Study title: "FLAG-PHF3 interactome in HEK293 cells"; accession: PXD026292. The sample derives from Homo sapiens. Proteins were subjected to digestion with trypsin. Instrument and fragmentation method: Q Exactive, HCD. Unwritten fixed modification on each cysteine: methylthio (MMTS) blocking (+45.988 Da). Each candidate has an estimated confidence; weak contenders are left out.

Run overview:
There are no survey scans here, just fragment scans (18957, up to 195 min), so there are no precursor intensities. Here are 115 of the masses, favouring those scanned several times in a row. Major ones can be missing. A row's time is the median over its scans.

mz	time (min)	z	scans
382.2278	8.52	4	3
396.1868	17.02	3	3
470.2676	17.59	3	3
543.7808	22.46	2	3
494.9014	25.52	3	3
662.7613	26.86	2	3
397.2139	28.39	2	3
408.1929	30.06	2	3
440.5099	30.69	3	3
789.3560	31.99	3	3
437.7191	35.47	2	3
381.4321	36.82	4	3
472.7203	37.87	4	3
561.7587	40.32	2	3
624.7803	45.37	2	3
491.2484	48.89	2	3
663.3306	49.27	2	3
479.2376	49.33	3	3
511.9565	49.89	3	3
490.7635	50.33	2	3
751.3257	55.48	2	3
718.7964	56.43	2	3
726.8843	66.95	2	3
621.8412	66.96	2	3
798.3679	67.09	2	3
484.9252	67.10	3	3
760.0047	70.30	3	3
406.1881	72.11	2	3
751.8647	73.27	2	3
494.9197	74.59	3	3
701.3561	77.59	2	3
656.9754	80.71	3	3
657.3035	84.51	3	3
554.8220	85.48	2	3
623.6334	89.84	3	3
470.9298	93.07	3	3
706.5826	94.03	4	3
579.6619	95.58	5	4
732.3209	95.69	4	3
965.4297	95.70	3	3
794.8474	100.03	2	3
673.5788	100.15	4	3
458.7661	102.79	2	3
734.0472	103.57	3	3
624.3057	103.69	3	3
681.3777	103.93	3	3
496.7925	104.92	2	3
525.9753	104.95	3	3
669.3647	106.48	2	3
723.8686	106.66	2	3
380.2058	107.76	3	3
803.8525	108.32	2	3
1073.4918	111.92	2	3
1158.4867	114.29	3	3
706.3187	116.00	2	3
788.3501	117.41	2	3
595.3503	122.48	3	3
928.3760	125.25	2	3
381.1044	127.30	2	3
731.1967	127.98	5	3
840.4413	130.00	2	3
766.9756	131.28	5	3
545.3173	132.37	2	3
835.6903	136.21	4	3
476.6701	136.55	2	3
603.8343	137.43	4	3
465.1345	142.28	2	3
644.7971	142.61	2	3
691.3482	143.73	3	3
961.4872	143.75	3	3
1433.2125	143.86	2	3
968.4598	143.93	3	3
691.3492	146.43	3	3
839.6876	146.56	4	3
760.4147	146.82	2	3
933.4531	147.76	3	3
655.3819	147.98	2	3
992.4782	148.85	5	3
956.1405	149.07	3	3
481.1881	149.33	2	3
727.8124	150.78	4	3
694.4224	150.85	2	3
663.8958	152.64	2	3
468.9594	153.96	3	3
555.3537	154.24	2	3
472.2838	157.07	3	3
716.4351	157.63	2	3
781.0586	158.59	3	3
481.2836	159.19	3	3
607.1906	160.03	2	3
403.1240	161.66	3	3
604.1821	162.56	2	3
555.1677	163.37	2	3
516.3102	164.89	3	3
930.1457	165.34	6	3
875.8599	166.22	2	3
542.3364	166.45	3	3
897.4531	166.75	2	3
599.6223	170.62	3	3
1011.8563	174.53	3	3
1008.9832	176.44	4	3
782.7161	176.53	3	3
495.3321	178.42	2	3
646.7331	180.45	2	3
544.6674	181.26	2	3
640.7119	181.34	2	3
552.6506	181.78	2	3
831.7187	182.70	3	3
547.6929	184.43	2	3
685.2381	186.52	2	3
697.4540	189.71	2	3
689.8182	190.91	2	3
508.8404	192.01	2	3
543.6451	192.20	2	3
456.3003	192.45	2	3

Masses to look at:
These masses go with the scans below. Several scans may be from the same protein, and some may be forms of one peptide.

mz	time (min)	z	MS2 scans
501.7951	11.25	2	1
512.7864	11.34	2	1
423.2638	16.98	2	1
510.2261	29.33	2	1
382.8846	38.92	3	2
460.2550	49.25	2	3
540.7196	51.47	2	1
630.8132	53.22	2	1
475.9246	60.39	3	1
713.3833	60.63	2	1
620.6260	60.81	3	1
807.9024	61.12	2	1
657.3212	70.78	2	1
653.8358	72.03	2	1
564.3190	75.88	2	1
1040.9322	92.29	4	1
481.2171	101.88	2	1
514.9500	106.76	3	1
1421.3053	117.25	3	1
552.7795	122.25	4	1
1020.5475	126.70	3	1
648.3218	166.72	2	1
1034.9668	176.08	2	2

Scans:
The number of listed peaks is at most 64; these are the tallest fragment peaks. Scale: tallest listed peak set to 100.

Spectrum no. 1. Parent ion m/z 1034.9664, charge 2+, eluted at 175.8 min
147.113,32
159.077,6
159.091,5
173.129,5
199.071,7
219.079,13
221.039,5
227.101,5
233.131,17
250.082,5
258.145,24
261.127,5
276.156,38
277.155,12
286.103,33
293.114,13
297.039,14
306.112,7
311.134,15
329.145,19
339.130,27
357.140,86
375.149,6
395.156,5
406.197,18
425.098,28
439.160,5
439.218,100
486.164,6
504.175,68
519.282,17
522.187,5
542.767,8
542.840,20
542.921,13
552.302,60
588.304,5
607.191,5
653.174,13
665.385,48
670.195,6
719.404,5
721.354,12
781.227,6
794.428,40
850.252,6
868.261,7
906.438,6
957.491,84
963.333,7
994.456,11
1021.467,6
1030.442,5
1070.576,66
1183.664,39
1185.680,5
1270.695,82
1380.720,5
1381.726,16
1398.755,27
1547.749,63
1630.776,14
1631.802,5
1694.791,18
Assignments: 147.113 is y1 +K | 276.156 is y2 +E | 439.218 is y3 +Y | 552.302 is y4 +L | 665.385 is y5 +L | 794.428 is y6 +E | 957.491 is y7 +Y | 1070.576 is y8 +L | 1183.664 is y9 +L | 1270.695 is y10 +S | 1398.755 is y11 +Q | 1547.749 is y12 +C | 1694.791 is y13 +M[Oxidation] | 375.149 is b4 | 522.187 is b5 +M[Oxidation] | 258.145 is y2-18 | 1381.726 is y11-17 | 1630.776 is y13-64 | 199.071 is b2-18 | 286.103 is b3-18 | 357.140 is b4-18 | 504.175 is b5-18 | 653.174 is b6-18 | 781.227 is b7-18 | 868.261 is b8-18 | 159.077 is int SA | 219.079 is int AM[Oxidation] | 277.155 is int LY | 293.114 is int YE | 297.039 is int M[Oxidation]C | 306.112 is int SAM[Oxidation] | 406.197 is int LYE | 425.098 is int M[Oxidation]CQ | 519.282 is int LLYE
Matches:
1. ESSAM[Oxidation]CQSLLYELLYEK (0.99)
Protein: OTU domain-containing protein 4 (OTUD4, Q01804)

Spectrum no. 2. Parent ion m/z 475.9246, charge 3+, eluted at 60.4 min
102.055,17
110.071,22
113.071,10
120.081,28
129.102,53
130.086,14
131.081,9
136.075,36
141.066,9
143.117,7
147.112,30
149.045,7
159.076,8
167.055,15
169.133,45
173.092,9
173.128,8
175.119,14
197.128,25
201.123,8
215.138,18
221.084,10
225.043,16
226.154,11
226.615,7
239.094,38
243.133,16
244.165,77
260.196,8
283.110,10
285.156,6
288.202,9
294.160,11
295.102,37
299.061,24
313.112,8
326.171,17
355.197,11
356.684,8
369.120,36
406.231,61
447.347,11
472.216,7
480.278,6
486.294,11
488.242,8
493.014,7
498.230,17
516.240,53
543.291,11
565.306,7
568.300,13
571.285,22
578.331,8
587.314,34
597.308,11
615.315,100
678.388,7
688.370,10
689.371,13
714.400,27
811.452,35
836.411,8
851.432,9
Assignments: 147.112 is y1 +K | 244.165 is y2 +P | 486.294 is y4 +LE | 714.400 is y6 +VE | 811.452 is y7 +P | 406.231 is y7(2+) | 516.240 is b4 | 356.684 is b6(2+) +VP | 129.102 is y1-18 | 130.086 is y1-17 | 226.154 is y2-18 | 355.197 is y3-18 | 498.230 is b4-18 | 102.055 is a1 | 488.242 is a4 | 326.171 is int PVE
Matches:
1. ERETVPVELEPK (0.99)
Protein: OTU domain-containing protein 4 (OTUD4, Q01804)

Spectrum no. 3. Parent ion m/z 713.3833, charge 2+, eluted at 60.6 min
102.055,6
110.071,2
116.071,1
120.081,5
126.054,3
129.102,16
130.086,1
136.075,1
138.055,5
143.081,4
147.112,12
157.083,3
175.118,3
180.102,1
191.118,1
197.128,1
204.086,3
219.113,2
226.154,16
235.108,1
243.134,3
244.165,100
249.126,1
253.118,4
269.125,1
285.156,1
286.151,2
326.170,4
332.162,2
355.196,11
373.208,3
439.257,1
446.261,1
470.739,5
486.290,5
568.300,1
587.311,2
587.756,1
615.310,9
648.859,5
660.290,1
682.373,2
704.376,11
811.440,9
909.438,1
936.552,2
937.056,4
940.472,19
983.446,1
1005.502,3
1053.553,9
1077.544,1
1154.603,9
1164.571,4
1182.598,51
The same neutral mass as scan 2, in a different charge state and at about the same time. Recurring here: that scan's y1, y2 and y4.
Assignments: 147.112 is y1 +K | 244.165 is y2 +P | 373.208 is y3 +E | 486.290 is y4 +L | 648.859 is y11(2+) | 286.151 is b2 +ER | 615.310 is b5 +ETV | 940.472 is b8 +PVE | 470.739 is b8(2+) | 1053.553 is b9 +L | 1182.598 is b10 +E | 129.102 is y1-18 | 130.086 is y1-17 | 226.154 is y2-18 | 355.196 is y3-18 | 269.125 is b2-17 | 102.055 is a1 | 587.311 is a5 | 1154.603 is a10 | 704.376 is prec-18(2+) | 197.128 is int VP | 243.134 is int EL | 326.170 is int PVE | 439.257 is int PVEL | 568.300 is int PVELE
Matches:
1. ERETVPVELEPK (0.99)
Protein: OTU domain-containing protein 4 (OTUD4, Q01804)

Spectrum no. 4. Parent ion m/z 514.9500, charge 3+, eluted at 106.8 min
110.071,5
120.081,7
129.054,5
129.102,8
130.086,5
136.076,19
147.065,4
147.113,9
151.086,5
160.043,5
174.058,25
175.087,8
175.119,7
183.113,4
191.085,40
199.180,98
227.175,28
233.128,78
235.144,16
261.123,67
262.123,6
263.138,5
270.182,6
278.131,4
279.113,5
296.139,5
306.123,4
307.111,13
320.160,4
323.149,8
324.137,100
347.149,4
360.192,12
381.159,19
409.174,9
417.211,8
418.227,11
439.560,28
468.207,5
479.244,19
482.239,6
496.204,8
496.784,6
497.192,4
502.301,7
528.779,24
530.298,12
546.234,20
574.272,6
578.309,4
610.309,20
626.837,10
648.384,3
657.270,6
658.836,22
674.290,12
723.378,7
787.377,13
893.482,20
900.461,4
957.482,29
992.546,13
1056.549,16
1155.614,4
Assignments: 147.113 is y1 +K | 409.174 is y3 +M[Oxidation]D | 546.234 is y4 +H | 674.290 is y5 +Q | 787.377 is y6 +L | 900.461 is y7 +L | 957.482 is y8 +G | 479.244 is y8(2+) | 1056.549 is y9 +V | 528.779 is y9(2+) | 610.309 is y10(2+) +Y | 658.836 is y11(2+) +P | 439.560 is y11(3+) | 227.175 is b2 +LL | 129.102 is y1-18 | 130.086 is y1-17 | 657.270 is y5-17 | 723.378 is y6-64 | 893.482 is y8-64 | 992.546 is y9-64 | 1155.614 is y10-64 | 578.309 is y10-64(2+) | 626.837 is y11-64(2+) | 199.180 is a2 | 270.182 is int VGL | 320.160 is int YVG | 360.192 is int PYV | 417.211 is int PYVG | 530.298 is int PYVGL | 110.071 is imm. H | 136.076 is imm. Y
Matches:
1. LLPYVGLLQHM[Oxidation]DK (0.99)
Protein: SLIT and NTRK-like protein 5 (SLITRK5, O94991)

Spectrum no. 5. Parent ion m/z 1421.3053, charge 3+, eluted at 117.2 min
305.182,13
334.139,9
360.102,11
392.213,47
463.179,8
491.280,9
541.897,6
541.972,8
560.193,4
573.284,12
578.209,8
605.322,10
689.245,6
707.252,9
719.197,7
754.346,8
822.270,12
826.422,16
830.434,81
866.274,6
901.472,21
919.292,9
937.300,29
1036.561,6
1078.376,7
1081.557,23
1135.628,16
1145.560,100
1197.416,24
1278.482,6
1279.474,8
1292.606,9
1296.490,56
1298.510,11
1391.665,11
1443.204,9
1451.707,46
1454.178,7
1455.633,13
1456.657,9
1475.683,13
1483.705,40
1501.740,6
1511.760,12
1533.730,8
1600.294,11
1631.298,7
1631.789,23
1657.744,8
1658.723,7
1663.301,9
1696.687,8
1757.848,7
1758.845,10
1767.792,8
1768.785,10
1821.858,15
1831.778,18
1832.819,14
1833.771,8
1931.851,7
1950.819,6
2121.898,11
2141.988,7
Assignments: 305.182 is y3 +ASK | 392.213 is y4 +S | 491.280 is y5 +V | 605.322 is y6 +N | 830.434 is y8 +PQ | 901.472 is y9 +A | 1292.606 is y12 +MPM[Dioxidation] | 1831.778 is y17 | 1483.705 is y28(2+) | 1663.301 is y31(2+) +PYV | 334.139 is b3 +AFD | 463.179 is b4 +E | 578.209 is b5 +D | 707.252 is b6 +E | 822.270 is b7 +D | 937.300 is b8 +D | 1197.416 is b10 +PY | 1296.490 is b11 +V | 1696.687 is b14 +PM[Oxidation]R | 2121.898 is b19 | 1451.707 is y28-64(2+) | 1631.298 is y31-64(2+) | 560.193 is b5-18 | 689.245 is b6-18 | 919.292 is b8-18 | 1278.482 is b11-18 | 360.102 is int DED | 1631.789 is y31-64(2+)+i
Matches:
1. AFDEDEDDPYVPM[Oxidation]RPGVATPLVSSSDYMPM[Dioxidation]APQNVSASK (0.35)
2. AFDEDEDDPYVPM[Oxidation]RPGVATPLVSSSDYM[Dioxidation]PMAPQNVSASK (0.30)
3. AFDEDEDDPYVPMRPGVATPLVSSSDYM[Dioxidation]PM[Oxidation]APQNVSASK (0.20)
4. AFDEDEDDPYVPMRP[Oxidation]GVATPLVSSSDYM[Dioxidation]PMAPQNVSASK (0.05)
The site of the modification is ambiguous.
Protein: Insulin receptor substrate 4 (IRS4, O14654)

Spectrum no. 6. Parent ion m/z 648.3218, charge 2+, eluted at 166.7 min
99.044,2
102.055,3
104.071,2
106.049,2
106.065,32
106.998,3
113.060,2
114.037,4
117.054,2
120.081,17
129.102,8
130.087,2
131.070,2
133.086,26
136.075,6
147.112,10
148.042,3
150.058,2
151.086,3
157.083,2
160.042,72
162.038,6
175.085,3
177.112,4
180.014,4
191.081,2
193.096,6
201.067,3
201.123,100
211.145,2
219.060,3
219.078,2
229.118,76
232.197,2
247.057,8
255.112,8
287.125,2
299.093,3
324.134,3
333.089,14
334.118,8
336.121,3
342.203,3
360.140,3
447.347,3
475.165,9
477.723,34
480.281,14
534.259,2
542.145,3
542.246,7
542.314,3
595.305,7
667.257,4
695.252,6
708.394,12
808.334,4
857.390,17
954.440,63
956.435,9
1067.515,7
Assignments: 147.112 is y1 +K | 480.281 is y4 +GYL | 595.305 is y5 +D | 708.394 is y6 +L | 857.390 is y7 +C | 954.440 is y8 +P | 477.723 is y8(2+) | 1067.515 is y9 +L | 534.259 is y9(2+) | 229.118 is b2 +DI | 342.203 is b3 +L | 129.102 is y1-18 | 130.087 is y1-17 | 201.123 is a2 | 211.145 is int LP | 219.060 is int PC-28 | 247.057 is int PC | 336.121 is int DGY | 360.140 is int LPC | 475.165 is int PCLD | 695.252 is int PCLDGY | 136.075 is imm. Y
Matches:
1. DILPCLDGYLK (0.99)
Protein: DNA-dependent protein kinase catalytic subunit (PRKDC, P78527)

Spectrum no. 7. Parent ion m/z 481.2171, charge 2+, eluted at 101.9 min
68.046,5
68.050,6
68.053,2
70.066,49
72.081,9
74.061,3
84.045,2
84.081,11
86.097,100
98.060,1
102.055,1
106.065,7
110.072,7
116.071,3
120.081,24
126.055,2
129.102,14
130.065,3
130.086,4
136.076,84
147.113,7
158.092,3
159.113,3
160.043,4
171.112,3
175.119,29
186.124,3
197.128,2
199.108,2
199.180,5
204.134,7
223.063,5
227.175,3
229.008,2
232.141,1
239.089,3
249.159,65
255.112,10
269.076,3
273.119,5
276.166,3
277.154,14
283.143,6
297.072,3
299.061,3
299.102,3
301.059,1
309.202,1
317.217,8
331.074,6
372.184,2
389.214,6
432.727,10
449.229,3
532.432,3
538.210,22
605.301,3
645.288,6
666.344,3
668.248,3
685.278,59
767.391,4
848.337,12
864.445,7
Assignments: 175.119 is y1 +R | 389.214 is y3 +VD | 538.210 is y4 +C | 685.278 is y5 +F | 848.337 is y6 +Y | 277.154 is b2 +LY | 158.092 is y1-17 | 273.119 is y2-17 | 372.184 is y3-17 | 668.248 is y5-17 | 249.159 is a2 | 269.076 is int FC-28 | 297.072 is int FC | 72.081 is imm. V | 86.097 is imm. L/I | 120.081 is imm. F | 136.076 is imm. Y
Matches:
1. LYFCVDR (0.99)
Protein: Insulin receptor substrate 4 (IRS4, O14654)

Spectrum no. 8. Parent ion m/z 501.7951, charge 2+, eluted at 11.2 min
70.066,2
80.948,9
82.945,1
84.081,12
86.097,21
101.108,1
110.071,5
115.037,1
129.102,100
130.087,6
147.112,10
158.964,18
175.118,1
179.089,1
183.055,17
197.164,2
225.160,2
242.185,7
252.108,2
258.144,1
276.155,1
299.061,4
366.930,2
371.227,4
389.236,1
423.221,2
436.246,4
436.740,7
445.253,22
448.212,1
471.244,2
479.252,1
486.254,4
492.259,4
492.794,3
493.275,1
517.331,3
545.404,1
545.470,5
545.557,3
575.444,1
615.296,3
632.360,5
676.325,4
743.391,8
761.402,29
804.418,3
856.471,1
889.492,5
Assignments: 147.112 is y1 +K | 276.155 is y2 +E | 389.236 is y3 +L | 517.331 is y4 +K | 632.360 is y5 +D | 761.402 is y6 +E | 889.492 is y7 +K | 445.253 is y7(2+) | 242.185 is b2 +LK | 371.227 is b3 +E | 486.254 is b4 +D | 856.471 is b7 +KLE | 129.102 is y1-18 | 130.087 is y1-17 | 258.144 is y2-18 | 743.391 is y6-18 | 436.246 is y7-18(2+) | 436.740 is y7-17(2+) | 225.160 is b2-17 | 492.794 is prec-18(2+) | 493.275 is prec-17(2+) | 84.081 is imm. K-17 | 86.097 is imm. L/I | 101.108 is imm. K
Matches:
1. LKEDKLEK (0.99)
Protein: Protein LSM14 homolog A (LSM14A, Q8ND56) (or a close relative)

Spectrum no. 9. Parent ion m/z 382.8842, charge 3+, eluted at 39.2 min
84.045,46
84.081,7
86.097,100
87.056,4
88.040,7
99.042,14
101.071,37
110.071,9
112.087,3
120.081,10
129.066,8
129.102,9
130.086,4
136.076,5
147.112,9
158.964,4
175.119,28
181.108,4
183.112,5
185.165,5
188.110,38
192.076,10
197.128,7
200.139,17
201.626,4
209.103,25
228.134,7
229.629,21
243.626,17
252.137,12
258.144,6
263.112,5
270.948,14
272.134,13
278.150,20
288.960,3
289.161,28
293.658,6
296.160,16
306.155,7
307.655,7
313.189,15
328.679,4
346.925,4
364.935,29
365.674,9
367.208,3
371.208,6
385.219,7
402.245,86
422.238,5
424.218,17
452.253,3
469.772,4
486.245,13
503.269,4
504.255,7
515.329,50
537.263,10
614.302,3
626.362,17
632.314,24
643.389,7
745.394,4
Assignments: 175.119 is y1 +R | 289.161 is y2 +N | 402.245 is y3 +L | 201.626 is y3(2+) | 515.329 is y4 +I | 643.389 is y5 +Q | 469.772 is y8(2+) +PPT | 209.103 is b2 +AH | 306.155 is b3 +P | 504.255 is b5 +PT | 632.314 is b6 +Q | 745.394 is b7 +I | 272.134 is y2-17 | 385.219 is y3-17 | 626.362 is y5-17 | 486.245 is b5-18 | 243.626 is b5-18(2+) | 614.302 is b6-18 | 307.655 is b6-18(2+) | 181.108 is a2 | 200.139 is int LN-28 | 228.134 is int LN | 278.150 is int PPT-18 | 296.160 is int PPT | 424.218 is int PPTQ | 84.045 is imm. Q-17 | 86.097 is imm. L/I | 87.056 is imm. N | 101.071 is imm. Q | 110.071 is imm. H | 112.087 is imm. R-17
Matches:
1. AHPPTQILNR (0.99)
Protein: OTU domain-containing protein 4 (OTUD4, Q01804)

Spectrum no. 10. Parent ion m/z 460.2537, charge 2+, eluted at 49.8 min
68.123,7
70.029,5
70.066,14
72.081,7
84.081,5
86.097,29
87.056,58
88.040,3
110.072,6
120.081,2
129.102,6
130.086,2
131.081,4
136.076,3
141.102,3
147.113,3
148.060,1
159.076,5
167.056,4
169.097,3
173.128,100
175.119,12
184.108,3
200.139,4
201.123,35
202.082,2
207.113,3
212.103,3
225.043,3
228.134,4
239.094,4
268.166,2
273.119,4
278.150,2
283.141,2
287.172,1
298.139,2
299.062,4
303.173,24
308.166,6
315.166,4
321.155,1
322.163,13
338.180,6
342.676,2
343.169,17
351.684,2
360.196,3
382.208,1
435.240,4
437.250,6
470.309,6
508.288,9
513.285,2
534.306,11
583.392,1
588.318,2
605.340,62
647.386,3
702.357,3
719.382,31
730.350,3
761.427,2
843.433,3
Assignments: 175.119 is y1 +R | 338.180 is y2 +Y | 437.250 is y3 +V | 508.288 is y4 +A | 605.340 is y5 +P | 303.173 is y5(2+) | 719.382 is y6 +N | 360.196 is y6(2+) | 201.123 is b2 +SL | 315.166 is b3 +N | 321.155 is y2-17 | 588.318 is y5-17 | 702.357 is y6-17 | 351.684 is y6-17(2+) | 298.139 is b3-17 | 173.128 is a2 | 287.172 is a3 | 141.102 is int PA-28 | 169.097 is int PA | 184.108 is int NP-28 | 200.139 is int LN-28 | 212.103 is int NP | 228.134 is int LN | 268.166 is int PAV | 283.141 is int NPA | 382.208 is int NPAV | 70.066 is imm. P | 72.081 is imm. V | 86.097 is imm. L/I | 87.056 is imm. N | 136.076 is imm. Y
Matches:
1. SLNPAVYR (0.99)
Protein: OTU domain-containing protein 4 (OTUD4, Q01804)
Probably co-isolated: ASNIVM[Oxidation]LR/2 at m/z 460.25, with 159.076 is b2 | 273.119 is b3 | 435.240 is y3 | 534.306 is y4 | 647.386 is y5

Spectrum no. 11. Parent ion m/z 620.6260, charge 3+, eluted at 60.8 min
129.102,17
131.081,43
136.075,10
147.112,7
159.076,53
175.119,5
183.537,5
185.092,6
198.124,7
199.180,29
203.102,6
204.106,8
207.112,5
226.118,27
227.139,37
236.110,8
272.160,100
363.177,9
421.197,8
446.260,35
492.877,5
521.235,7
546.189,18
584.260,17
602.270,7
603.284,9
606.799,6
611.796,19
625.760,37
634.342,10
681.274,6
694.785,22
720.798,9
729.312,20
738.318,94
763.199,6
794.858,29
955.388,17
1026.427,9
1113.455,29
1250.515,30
Assignments: 147.112 is y1 +K | 446.260 is y4 +PTT | 634.342 is y6 +ST | 955.388 is y9 +GCD | 1026.427 is y10 +A | 1113.455 is y11 +S | 1250.515 is y12 +H | 625.760 is y12(2+) | 738.318 is y14(2+) +PQ | 794.858 is y15(2+) +I | 159.076 is b2 +SA | 272.160 is b3 +L | 129.102 is y1-18 | 681.274 is y13-17(2+) | 729.312 is y14-18(2+) | 131.081 is a2 | 185.092 is int TT-18 | 198.124 is int PQ-28 | 203.102 is int TT | 226.118 is int PQ | 363.177 is int PQH
Matches:
1. SALIPQHSAGCDSTPTTK (0.99)
Protein: Transcription initiation factor TFIID subunit 2 (TAF2, Q6P1X5)

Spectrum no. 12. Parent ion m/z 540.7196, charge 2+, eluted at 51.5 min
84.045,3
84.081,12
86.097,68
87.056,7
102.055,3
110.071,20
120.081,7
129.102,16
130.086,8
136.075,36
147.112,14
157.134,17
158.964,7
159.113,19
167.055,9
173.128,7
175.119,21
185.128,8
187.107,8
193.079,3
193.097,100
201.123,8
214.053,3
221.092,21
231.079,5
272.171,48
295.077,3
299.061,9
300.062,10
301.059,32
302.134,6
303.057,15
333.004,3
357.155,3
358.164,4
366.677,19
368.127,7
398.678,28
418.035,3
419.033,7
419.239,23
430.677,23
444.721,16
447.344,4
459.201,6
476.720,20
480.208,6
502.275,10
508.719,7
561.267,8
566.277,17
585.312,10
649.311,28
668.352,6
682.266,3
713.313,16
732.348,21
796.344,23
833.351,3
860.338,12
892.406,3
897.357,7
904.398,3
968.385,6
Assignments: 175.119 is y1 +R | 272.171 is y2 +P | 419.239 is y3 +F | 713.313 is y5 +M[Dioxidation]M | 357.155 is y5(2+) | 860.338 is y6 +M[Oxidation] | 430.677 is y6(2+) | 221.092 is b2 +GY | 368.127 is b3 +M[Oxidation] | 796.344 is y6-64 | 398.678 is y6-64(2+) | 193.097 is a2 | 508.719 is prec-64(2+) | 120.081 is imm. F | 136.075 is imm. Y
Matches:
1. GYM[Oxidation]M[Dioxidation]MFPR (0.45)
2. GYM[Oxidation]MM[Dioxidation]FPR (0.40)
The site of the modification is ambiguous.
Protein: Insulin receptor substrate 4 (IRS4, O14654)

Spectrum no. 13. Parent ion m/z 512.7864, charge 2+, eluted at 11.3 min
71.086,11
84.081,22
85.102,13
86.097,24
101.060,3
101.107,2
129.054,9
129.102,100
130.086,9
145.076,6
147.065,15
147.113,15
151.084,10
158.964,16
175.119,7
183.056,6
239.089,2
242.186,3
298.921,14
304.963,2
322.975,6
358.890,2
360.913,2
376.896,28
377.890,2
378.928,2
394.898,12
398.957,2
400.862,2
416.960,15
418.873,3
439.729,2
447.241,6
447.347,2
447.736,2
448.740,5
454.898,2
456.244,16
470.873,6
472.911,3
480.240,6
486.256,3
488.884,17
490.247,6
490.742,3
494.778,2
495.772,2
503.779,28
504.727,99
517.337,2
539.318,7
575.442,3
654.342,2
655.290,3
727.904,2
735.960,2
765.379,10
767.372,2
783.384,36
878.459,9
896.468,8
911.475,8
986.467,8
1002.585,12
Against scan 8, this peptide measures about 21.98 Da heavier. The peaks in common include that scan's b2, b4 and y1. Moved by the same mass: scan 8's b7 to 878.459, y4 to 539.318, y5 to 654.342, y6 to 783.384, y7 to 911.475.
Assignments: 147.113 is y1 +K | 539.318 is y4 +KLE[Cation:Na] | 654.342 is y5 +D | 783.384 is y6 +E | 911.475 is y7 +K | 456.244 is y7(2+) | 242.186 is b2 +LK | 486.256 is b4 +ED | 878.459 is b7 +KLE[Cation:Na] | 439.729 is b7(2+) | 129.102 is y1-18 | 130.086 is y1-17 | 765.379 is y6-18 | 447.241 is y7-18(2+) | 503.779 is prec-18(2+) | 84.081 is imm. K-17 | 86.097 is imm. L/I | 101.107 is imm. K
Matches:
1. LKEDKLEK with a sodium ion in place of a proton (+21.982 Da) (unlocalised) (0.90)
Protein: Protein LSM14 homolog A (LSM14A, Q8ND56) (or a close relative)

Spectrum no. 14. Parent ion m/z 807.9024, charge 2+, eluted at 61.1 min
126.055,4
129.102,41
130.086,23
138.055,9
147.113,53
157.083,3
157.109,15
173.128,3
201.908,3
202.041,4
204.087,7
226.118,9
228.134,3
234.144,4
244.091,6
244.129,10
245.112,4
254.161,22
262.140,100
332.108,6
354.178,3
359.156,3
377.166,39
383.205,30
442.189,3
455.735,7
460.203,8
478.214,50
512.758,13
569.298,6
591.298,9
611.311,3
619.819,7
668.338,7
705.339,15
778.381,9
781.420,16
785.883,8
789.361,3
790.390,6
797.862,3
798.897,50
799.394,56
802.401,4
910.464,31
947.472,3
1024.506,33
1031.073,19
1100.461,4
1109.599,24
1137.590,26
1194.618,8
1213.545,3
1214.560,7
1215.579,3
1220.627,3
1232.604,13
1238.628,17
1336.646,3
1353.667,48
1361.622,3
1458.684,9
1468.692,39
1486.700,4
Assignments: 147.113 is y1 +K | 262.140 is y2 +D | 377.166 is y3 +D | 478.214 is y4 +T | 591.298 is y5 +I | 705.339 is y6 +N | 947.472 is y8 +LE | 1232.604 is y11 +PST | 1458.684 is y13 +PE | 254.161 is b2 +RP | 383.205 is b3 +E | 668.338 is b6 +PST | 781.420 is b7 +L | 910.464 is b8 +E | 455.735 is b8(2+) | 1024.506 is b9 +N | 512.758 is b9(2+) | 1137.590 is b10 +I | 569.298 is b10(2+) | 1238.628 is b11 +T | 619.819 is b11(2+) | 1353.667 is b12 +D | 1468.692 is b13 +D | 129.102 is y1-18 | 130.086 is y1-17 | 244.129 is y2-18 | 245.112 is y2-17 | 359.156 is y3-18 | 460.203 is y4-18 | 1215.579 is y11-17 | 1220.627 is b11-18 | 611.311 is b11-17(2+) | 1336.646 is b12-17 | 1109.599 is a10 | 798.897 is prec-18(2+) | 799.394 is prec-17(2+) | 228.134 is int NI | 244.091 is int EN | 332.108 is int TDD
Matches:
1. RPEPSTLENITDDK (0.99)
Protein: OTU domain-containing protein 4 (OTUD4, Q01804)

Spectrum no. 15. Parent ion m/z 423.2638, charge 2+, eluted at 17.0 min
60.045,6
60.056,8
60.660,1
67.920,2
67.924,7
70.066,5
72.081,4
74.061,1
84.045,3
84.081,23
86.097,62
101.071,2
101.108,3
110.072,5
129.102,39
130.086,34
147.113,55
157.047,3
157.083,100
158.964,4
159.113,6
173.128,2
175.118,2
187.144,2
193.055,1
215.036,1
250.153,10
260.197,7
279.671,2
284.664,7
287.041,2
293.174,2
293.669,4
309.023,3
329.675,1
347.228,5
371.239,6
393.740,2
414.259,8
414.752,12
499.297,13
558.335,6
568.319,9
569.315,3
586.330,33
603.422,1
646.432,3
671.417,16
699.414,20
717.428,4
Assignments: 147.113 is y1 +K | 260.197 is y2 +L | 347.228 is y3 +S | 371.239 is b3 +RTI | 499.297 is b4 +Q | 250.153 is b4(2+) | 586.330 is b5 +S | 293.669 is b5(2+) | 699.414 is b6 +L | 129.102 is y1-18 | 130.086 is y1-17 | 568.319 is b5-18 | 284.664 is b5-18(2+) | 558.335 is a5 | 671.417 is a6 | 414.259 is prec-18(2+) | 414.752 is prec-17(2+) | 60.045 is imm. S | 74.061 is imm. T | 84.045 is imm. Q-17 | 84.081 is imm. K-17 | 86.097 is imm. L/I | 101.071 is imm. Q | 101.108 is imm. K
Matches:
1. RTIQSLK (0.95)
Protein: OTU domain-containing protein 4 (OTUD4, Q01804)

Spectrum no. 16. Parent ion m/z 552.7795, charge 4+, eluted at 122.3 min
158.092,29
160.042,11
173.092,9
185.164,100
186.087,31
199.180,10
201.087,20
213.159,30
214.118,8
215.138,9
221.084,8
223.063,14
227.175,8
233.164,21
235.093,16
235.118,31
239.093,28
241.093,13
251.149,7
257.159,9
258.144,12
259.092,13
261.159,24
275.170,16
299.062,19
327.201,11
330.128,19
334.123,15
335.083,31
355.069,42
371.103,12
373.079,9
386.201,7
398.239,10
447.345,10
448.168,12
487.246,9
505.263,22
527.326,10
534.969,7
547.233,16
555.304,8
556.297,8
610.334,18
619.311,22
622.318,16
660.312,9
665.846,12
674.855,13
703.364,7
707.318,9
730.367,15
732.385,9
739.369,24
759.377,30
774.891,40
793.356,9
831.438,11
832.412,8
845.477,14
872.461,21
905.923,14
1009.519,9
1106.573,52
Assignments: 275.170 is y2 +QK | 622.318 is y5 +AFE | 759.377 is y6 +H | 872.461 is y7 +I | 1009.519 is y8 +H | 505.263 is y8(2+) | 1106.573 is y9 +P | 610.334 is y10(2+) +L | 674.855 is y11(2+) +E | 739.369 is y12(2+) +E | 774.891 is y13(2+) +A | 831.438 is y14(2+) +L | 905.923 is y15(2+) +C | 213.159 is b2 +LV | 327.201 is b3 +N | 398.239 is b4 +A | 547.233 is b5 +C | 660.312 is b6 +L | 257.159 is y2-18 | 258.144 is y2-17 | 386.201 is y3-18 | 665.846 is y11-18(2+) | 730.367 is y12-18(2+) | 185.164 is a2 | 158.092 is int NA-28 | 173.092 is int AE-28 | 186.087 is int NA | 201.087 is int AE | 214.118 is int VN | 235.118 is int PH | 251.149 is int HI | 259.092 is int EE | 330.128 is int AEE | 334.123 is int ACL | 335.083 is int NAC | 448.168 is int NACL | 556.297 is int PHIHA | 703.364 is int PHIHAF
Matches:
1. LVNACLAEELPHIHAFEQK (0.99)
Protein: BolA-like protein 2 (BOLA2, Q9H3K6)

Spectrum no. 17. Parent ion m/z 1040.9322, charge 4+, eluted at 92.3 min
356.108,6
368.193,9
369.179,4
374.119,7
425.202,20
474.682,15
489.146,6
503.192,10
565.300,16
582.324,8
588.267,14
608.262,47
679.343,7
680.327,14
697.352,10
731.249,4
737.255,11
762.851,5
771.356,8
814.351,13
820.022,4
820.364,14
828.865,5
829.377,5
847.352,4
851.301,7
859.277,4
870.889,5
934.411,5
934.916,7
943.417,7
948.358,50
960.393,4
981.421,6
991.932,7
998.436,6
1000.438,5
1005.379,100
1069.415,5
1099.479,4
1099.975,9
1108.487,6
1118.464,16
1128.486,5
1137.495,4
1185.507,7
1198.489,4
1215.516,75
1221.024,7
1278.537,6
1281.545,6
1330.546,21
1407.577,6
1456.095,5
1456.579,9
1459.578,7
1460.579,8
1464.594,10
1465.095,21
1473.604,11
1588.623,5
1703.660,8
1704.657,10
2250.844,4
Assignments: 425.202 is y3 +YDK | 588.267 is y4 +Y | 737.255 is y5 +C | 851.301 is y6 +N | 948.358 is y7 +P | 474.682 is y7(2+) | 1005.379 is y8 +G | 503.192 is y8(2+) | 1118.464 is y9 +L | 1215.516 is y10 +P | 608.262 is y10(2+) | 1330.546 is y11 +D | 1459.578 is y12 +E | 1588.623 is y13 +E | 1703.660 is y14 +D | 582.324 is b5 | 697.352 is b6 +N[Deamidated] | 998.436 is b9 +GED | 771.356 is b15(2+) | 828.865 is b16(2+) +D | 943.417 is b18(2+) +TQ | 1000.438 is b19(2+) +N | 1108.487 is b21(2+) +SE | 820.022 is b24(3+) +GNA | 1473.604 is b28(2+) | 1198.489 is y10-17 | 368.193 is b3-18 | 369.179 is b3-17 | 565.300 is b5-17 | 679.343 is b6-18 | 680.327 is b6-17 | 981.421 is b9-17 | 1281.545 is b12-17 | 762.851 is b15-17(2+) | 820.364 is b16-17(2+) | 870.889 is b17-17(2+) | 934.411 is b18-18(2+) | 934.916 is b18-17(2+) | 991.932 is b19-17(2+) | 1099.479 is b21-18(2+) | 1099.975 is b21-17(2+) | 1128.486 is b22-17(2+) | 1185.507 is b23-17(2+) | 1221.024 is b24-17(2+) | 1278.537 is b25-17(2+) | 1407.577 is b27-17(2+) | 1464.594 is b28-18(2+) | 1465.095 is b28-17(2+) | 356.108 is int DEE-18 | 374.119 is int DEE | 489.146 is int DEED | 1460.579 is y12+i | 1704.657 is y14+i
Matches:
1. QEKPVN[Deamidated]GEDKGDSGVDTQNSEGNADEEDPLGPNCYYDK (0.98)
Protein: Protein LSM14 homolog A (LSM14A, Q8ND56)

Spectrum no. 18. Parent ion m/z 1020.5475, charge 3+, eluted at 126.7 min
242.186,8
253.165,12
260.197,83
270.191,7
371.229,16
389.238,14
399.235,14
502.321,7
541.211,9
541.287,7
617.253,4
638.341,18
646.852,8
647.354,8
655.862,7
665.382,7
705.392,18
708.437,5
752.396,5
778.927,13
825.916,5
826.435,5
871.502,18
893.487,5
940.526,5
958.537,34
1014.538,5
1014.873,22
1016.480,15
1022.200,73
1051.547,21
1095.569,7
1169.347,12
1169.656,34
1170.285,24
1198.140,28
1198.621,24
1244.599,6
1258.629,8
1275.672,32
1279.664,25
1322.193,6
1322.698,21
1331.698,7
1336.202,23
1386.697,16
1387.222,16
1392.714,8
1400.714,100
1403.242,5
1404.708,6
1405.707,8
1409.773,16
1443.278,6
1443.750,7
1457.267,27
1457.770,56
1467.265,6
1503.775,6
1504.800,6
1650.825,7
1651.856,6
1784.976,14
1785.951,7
Assignments: 260.197 is y2 +LK | 389.238 is y3 +E | 502.321 is y4 +L | 665.382 is y5 +Y | 1275.672 is y10 | 638.341 is y10(2+) | 1404.708 is y11 +E | 1503.775 is y12 +V | 752.396 is y12(2+) | 1650.825 is y13 +F | 825.916 is y13(2+) | 1051.547 is y18(2+) | 270.191 is b2 +LR | 399.235 is b3 +E | 708.437 is b6 +PVL | 871.502 is b7 +Y | 958.537 is b8 +S | 655.862 is b12(2+) | 1409.773 is b13 +V | 705.392 is b13(2+) | 778.927 is b14(2+) +F | 1784.976 is b16 +VE | 1198.140 is b21(2+) | 1279.664 is b22(2+) +Y | 1336.202 is b23(2+) +L | 1400.714 is b24(2+) +E | 1457.267 is b25(2+) +L | 242.186 is y2-18 | 371.229 is y3-18 | 1258.629 is y10-17 | 1386.697 is y11-18 | 1322.193 is y23-18(2+) | 1322.698 is y23-17(2+) | 1387.222 is y24-17(2+) | 253.165 is b2-17 | 940.526 is b8-18 | 646.852 is b12-18(2+) | 647.354 is b12-17(2+) | 1014.538 is prec-18(3+) | 1014.873 is prec-17(3+) | 1405.707 is y11+i | 1457.770 is b25(2+)+i
Matches:
1. LREPVLYSPPSAVFVEPNRNEYLELK (0.99)
Protein: SLIT and NTRK-like protein 5 (SLITRK5, O94991)

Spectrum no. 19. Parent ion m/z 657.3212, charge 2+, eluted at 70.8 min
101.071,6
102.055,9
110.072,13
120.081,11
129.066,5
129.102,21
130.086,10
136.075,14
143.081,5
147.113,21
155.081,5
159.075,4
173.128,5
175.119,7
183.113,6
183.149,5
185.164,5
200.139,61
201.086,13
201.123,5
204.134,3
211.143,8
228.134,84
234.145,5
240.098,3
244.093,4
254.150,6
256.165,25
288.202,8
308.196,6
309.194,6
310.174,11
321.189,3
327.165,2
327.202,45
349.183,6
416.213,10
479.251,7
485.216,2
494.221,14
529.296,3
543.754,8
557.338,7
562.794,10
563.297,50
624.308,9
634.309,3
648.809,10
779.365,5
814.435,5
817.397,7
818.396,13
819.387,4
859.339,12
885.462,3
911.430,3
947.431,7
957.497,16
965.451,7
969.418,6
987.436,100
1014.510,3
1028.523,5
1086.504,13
Assignments: 147.113 is y1 +K | 987.436 is y9 | 494.221 is y9(2+) | 1086.504 is y10 +V | 543.754 is y10(2+) | 228.134 is b2 +NL | 327.202 is b3 +V | 818.396 is b8 | 129.102 is y1-18 | 130.086 is y1-17 | 969.418 is y9-18 | 485.216 is y9-18(2+) | 309.194 is b3-18 | 310.174 is b3-17 | 200.139 is a2 | 648.809 is prec-17(2+) | 155.081 is int PG | 254.150 is int VPG | 102.055 is imm. E | 136.075 is imm. Y
Matches:
1. NLVPGESVYGEK plus a sodium ion in place of a proton (+21.982 Da), site not determined (0.40)
Protein: rRNA 2'-O-methyltransferase fibrillarin (FBL, P22087), if the peptide is right

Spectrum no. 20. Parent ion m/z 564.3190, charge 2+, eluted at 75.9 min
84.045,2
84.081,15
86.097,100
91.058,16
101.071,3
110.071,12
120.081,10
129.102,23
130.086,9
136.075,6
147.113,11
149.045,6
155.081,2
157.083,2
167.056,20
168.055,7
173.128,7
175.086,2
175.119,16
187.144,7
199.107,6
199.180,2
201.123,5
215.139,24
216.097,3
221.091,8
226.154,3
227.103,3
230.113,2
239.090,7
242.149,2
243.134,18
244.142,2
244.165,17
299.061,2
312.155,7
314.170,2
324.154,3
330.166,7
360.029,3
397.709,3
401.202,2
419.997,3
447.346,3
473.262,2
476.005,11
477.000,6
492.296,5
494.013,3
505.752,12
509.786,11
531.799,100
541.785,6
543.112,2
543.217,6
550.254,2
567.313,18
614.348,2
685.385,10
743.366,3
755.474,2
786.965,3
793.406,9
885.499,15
Assignments: 147.113 is y1 +K | 244.165 is y2 +P | 614.348 is y5 +ELQ | 685.385 is y6 +A | 885.499 is y8 +SI | 243.134 is b2 +IE | 330.166 is b3 +S | 129.102 is y1-18 | 130.086 is y1-17 | 226.154 is y2-18 | 312.155 is b3-18 | 215.139 is a2 | 314.170 is int IAE | 401.202 is int ESIA | 84.045 is imm. E-18 | 84.081 is imm. K-17 | 86.097 is imm. L/I | 101.071 is imm. Q
Matches:
1. IESIAELQPK (0.99)
Protein: SLIT and NTRK-like protein 5 (SLITRK5, O94991)

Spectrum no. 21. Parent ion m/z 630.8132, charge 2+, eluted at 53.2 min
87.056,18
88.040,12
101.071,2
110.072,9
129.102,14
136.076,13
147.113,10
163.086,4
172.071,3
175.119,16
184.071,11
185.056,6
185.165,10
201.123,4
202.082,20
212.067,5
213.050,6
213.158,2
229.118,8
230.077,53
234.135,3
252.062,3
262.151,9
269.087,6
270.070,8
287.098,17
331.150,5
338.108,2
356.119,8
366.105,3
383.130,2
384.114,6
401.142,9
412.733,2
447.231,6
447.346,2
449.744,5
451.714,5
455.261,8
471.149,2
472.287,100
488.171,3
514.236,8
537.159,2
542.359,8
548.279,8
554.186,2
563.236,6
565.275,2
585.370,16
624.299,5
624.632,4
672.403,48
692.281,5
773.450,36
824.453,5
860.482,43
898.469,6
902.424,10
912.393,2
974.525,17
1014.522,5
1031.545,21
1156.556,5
Assignments: 175.119 is y1 +R | 262.151 is y2 +S | 472.287 is y4 +PL | 585.370 is y5 +L | 672.403 is y6 +S | 773.450 is y7 +T | 860.482 is y8 +S | 974.525 is y9 +N | 1031.545 is y10 +G | 230.077 is b2 +NN[Deamidated] | 287.098 is b3 +G | 401.142 is b4 +N | 488.171 is b5 +S | 455.261 is y4-17 | 1014.522 is y10-17 | 565.275 is y11-17(2+) | 212.067 is b2-18 | 213.050 is b2-17 | 269.087 is b3-18 | 270.070 is b3-17 | 383.130 is b4-18 | 384.114 is b4-17 | 471.149 is b5-17 | 87.056 is a1 | 202.082 is a2 | 172.071 is int GN | 201.123 is int SL
Matches:
1. NN[Deamidated]GNSTSLPLSR (0.85)
2. N[Deamidated]NGNSTSLPLSR (0.15)
The site of the modification is ambiguous.
Protein: OTU domain-containing protein 4 (OTUD4, Q01804)

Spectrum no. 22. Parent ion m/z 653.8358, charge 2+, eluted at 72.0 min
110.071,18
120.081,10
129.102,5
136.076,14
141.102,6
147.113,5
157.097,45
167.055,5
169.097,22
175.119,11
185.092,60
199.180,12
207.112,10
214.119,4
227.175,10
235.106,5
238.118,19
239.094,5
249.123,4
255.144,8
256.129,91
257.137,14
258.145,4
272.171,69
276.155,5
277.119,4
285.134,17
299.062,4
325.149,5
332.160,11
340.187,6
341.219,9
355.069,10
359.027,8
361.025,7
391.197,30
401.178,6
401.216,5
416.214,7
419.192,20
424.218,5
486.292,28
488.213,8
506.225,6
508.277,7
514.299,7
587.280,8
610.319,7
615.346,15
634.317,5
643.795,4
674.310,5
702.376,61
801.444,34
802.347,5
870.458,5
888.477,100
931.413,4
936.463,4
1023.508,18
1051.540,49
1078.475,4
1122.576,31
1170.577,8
Assignments: 175.119 is y1 +R | 272.171 is y2 +P | 401.216 is y3 +E | 514.299 is y4 +I | 615.346 is y5 +T | 702.376 is y6 +S | 801.444 is y7 +V | 888.477 is y8 +S | 1051.540 is y9 +Y | 1122.576 is y10 +A | 610.319 is y11(2+) +P | 185.092 is b2 +SP | 256.129 is b3 +A | 419.192 is b4 +Y | 506.225 is b5 +S | 255.144 is y2-17 | 870.458 is y8-18 | 238.118 is b3-18 | 401.178 is b4-18 | 488.213 is b5-18 | 587.280 is b6-18 | 674.310 is b7-18 | 157.097 is a2 | 391.197 is a4 | 141.102 is int PA-28 | 169.097 is int PA | 207.112 is int AY-28 | 235.106 is int AY | 332.160 is int PAY | 340.187 is int IEP | 136.076 is imm. Y
Matches:
1. SPAYSVSTIEPR (0.99)
Protein: SLIT and NTRK-like protein 5 (SLITRK5, O94991)

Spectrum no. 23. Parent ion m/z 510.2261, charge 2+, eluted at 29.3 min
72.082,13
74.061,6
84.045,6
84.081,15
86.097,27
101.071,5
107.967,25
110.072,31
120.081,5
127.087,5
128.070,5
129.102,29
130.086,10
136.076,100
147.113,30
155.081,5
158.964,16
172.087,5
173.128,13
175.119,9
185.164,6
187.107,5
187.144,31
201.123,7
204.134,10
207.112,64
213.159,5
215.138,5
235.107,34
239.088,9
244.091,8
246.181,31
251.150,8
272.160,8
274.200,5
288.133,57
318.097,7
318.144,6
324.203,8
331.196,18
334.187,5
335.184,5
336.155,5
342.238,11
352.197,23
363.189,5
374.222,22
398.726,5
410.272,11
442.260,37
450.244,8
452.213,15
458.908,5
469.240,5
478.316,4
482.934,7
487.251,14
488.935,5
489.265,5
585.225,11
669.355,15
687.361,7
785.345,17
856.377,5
Assignments: 147.113 is y1 +K | 331.196 is y3 +PS | 585.225 is y5 +SS[Phospho] | 785.345 is y7 +TV | 856.377 is y8 +A | 235.107 is b2 +YA | 336.155 is b3 +T | 129.102 is y1-18 | 130.086 is y1-17 | 487.251 is y5-98 | 687.361 is y7-98 | 318.144 is b3-18 | 207.112 is a2 | 272.160 is int ATV | 72.082 is imm. V | 74.061 is imm. T | 84.081 is imm. K-17 | 136.076 is imm. Y
Matches:
1. YATVSS[Phospho]PSK (0.75)
2. YATVS[Phospho]SPSK (0.25)
The site of the modification is ambiguous.
Protein: OTU domain-containing protein 4 (OTUD4, Q01804)

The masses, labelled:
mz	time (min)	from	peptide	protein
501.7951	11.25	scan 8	LKEDKLEK	LSM14A (or a close relative)
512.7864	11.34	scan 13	LKEDKLEK + a sodium ion in place of a proton (+21.982 Da) (site open)	LSM14A (or a close relative)
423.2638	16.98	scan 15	RTIQSLK	OTUD4
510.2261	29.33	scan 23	YATVSS[Phospho]PSK (site uncertain)	OTUD4
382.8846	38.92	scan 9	AHPPTQILNR	OTUD4
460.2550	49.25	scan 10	SLNPAVYR	OTUD4
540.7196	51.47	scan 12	GYM[Oxidation]M[Dioxidation]MFPR (site uncertain)	IRS4
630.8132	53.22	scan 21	NN[Deamidated]GNSTSLPLSR (site uncertain)	OTUD4
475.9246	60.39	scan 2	ERETVPVELEPK	OTUD4
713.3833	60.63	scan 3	ERETVPVELEPK	OTUD4
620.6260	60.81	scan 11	SALIPQHSAGCDSTPTTK	TAF2
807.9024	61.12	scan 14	RPEPSTLENITDDK	OTUD4
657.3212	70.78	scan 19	NLVPGESVYGEK with a sodium ion in place of a proton (+21.982 Da); the site is not settled (only a guess)	FBL, if the peptide is right
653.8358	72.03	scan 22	SPAYSVSTIEPR	SLITRK5
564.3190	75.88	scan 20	IESIAELQPK	SLITRK5
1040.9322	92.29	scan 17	QEKPVN[Deamidated]GEDKGDSGVDTQNSEGNADEEDPLGPNCYYDK	LSM14A
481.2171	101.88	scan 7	LYFCVDR	IRS4
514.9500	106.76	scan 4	LLPYVGLLQHM[Oxidation]DK	SLITRK5
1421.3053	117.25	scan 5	AFDEDEDDPYVPM[Oxidation]RPGVATPLVSSSDYMPM[Dioxidation]APQNVSASK (site uncertain)	IRS4
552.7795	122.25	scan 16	LVNACLAEELPHIHAFEQK	BOLA2
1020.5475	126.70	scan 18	LREPVLYSPPSAVFVEPNRNEYLELK	SLITRK5
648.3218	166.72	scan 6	DILPCLDGYLK	PRKDC
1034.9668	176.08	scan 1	ESSAM[Oxidation]CQSLLYELLYEK	OTUD4

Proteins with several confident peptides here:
- Scans 1, 2, 3, 9, 10, 14, 15, 21 and 23: 8 peptides of OTU domain-containing protein 4 (OTUD4, Q01804). These scans cover residues 159-175, 234-245, 250-257, 527-549 and 961-989 of its 1114 residues.
- Scans 4, 18, 20 and 22: 4 peptides of SLIT and NTRK-like protein 5 (SLITRK5, O94991). These scans cover residues 214-226, 398-407, 830-841 and 911-936 of its 958 residues.
- Scans 5, 7 and 12: 3 peptides of Insulin receptor substrate 4 (IRS4, O14654). These scans cover residues 655-661, 691-729 and 742-749 of its 1257 residues.
- Scans 8, 13 and 17: 2 peptides of Protein LSM14 homolog A (LSM14A, Q8ND56). These scans cover residues 320-365 of its 463 residues. 1 of the peptides could also come from a close relative.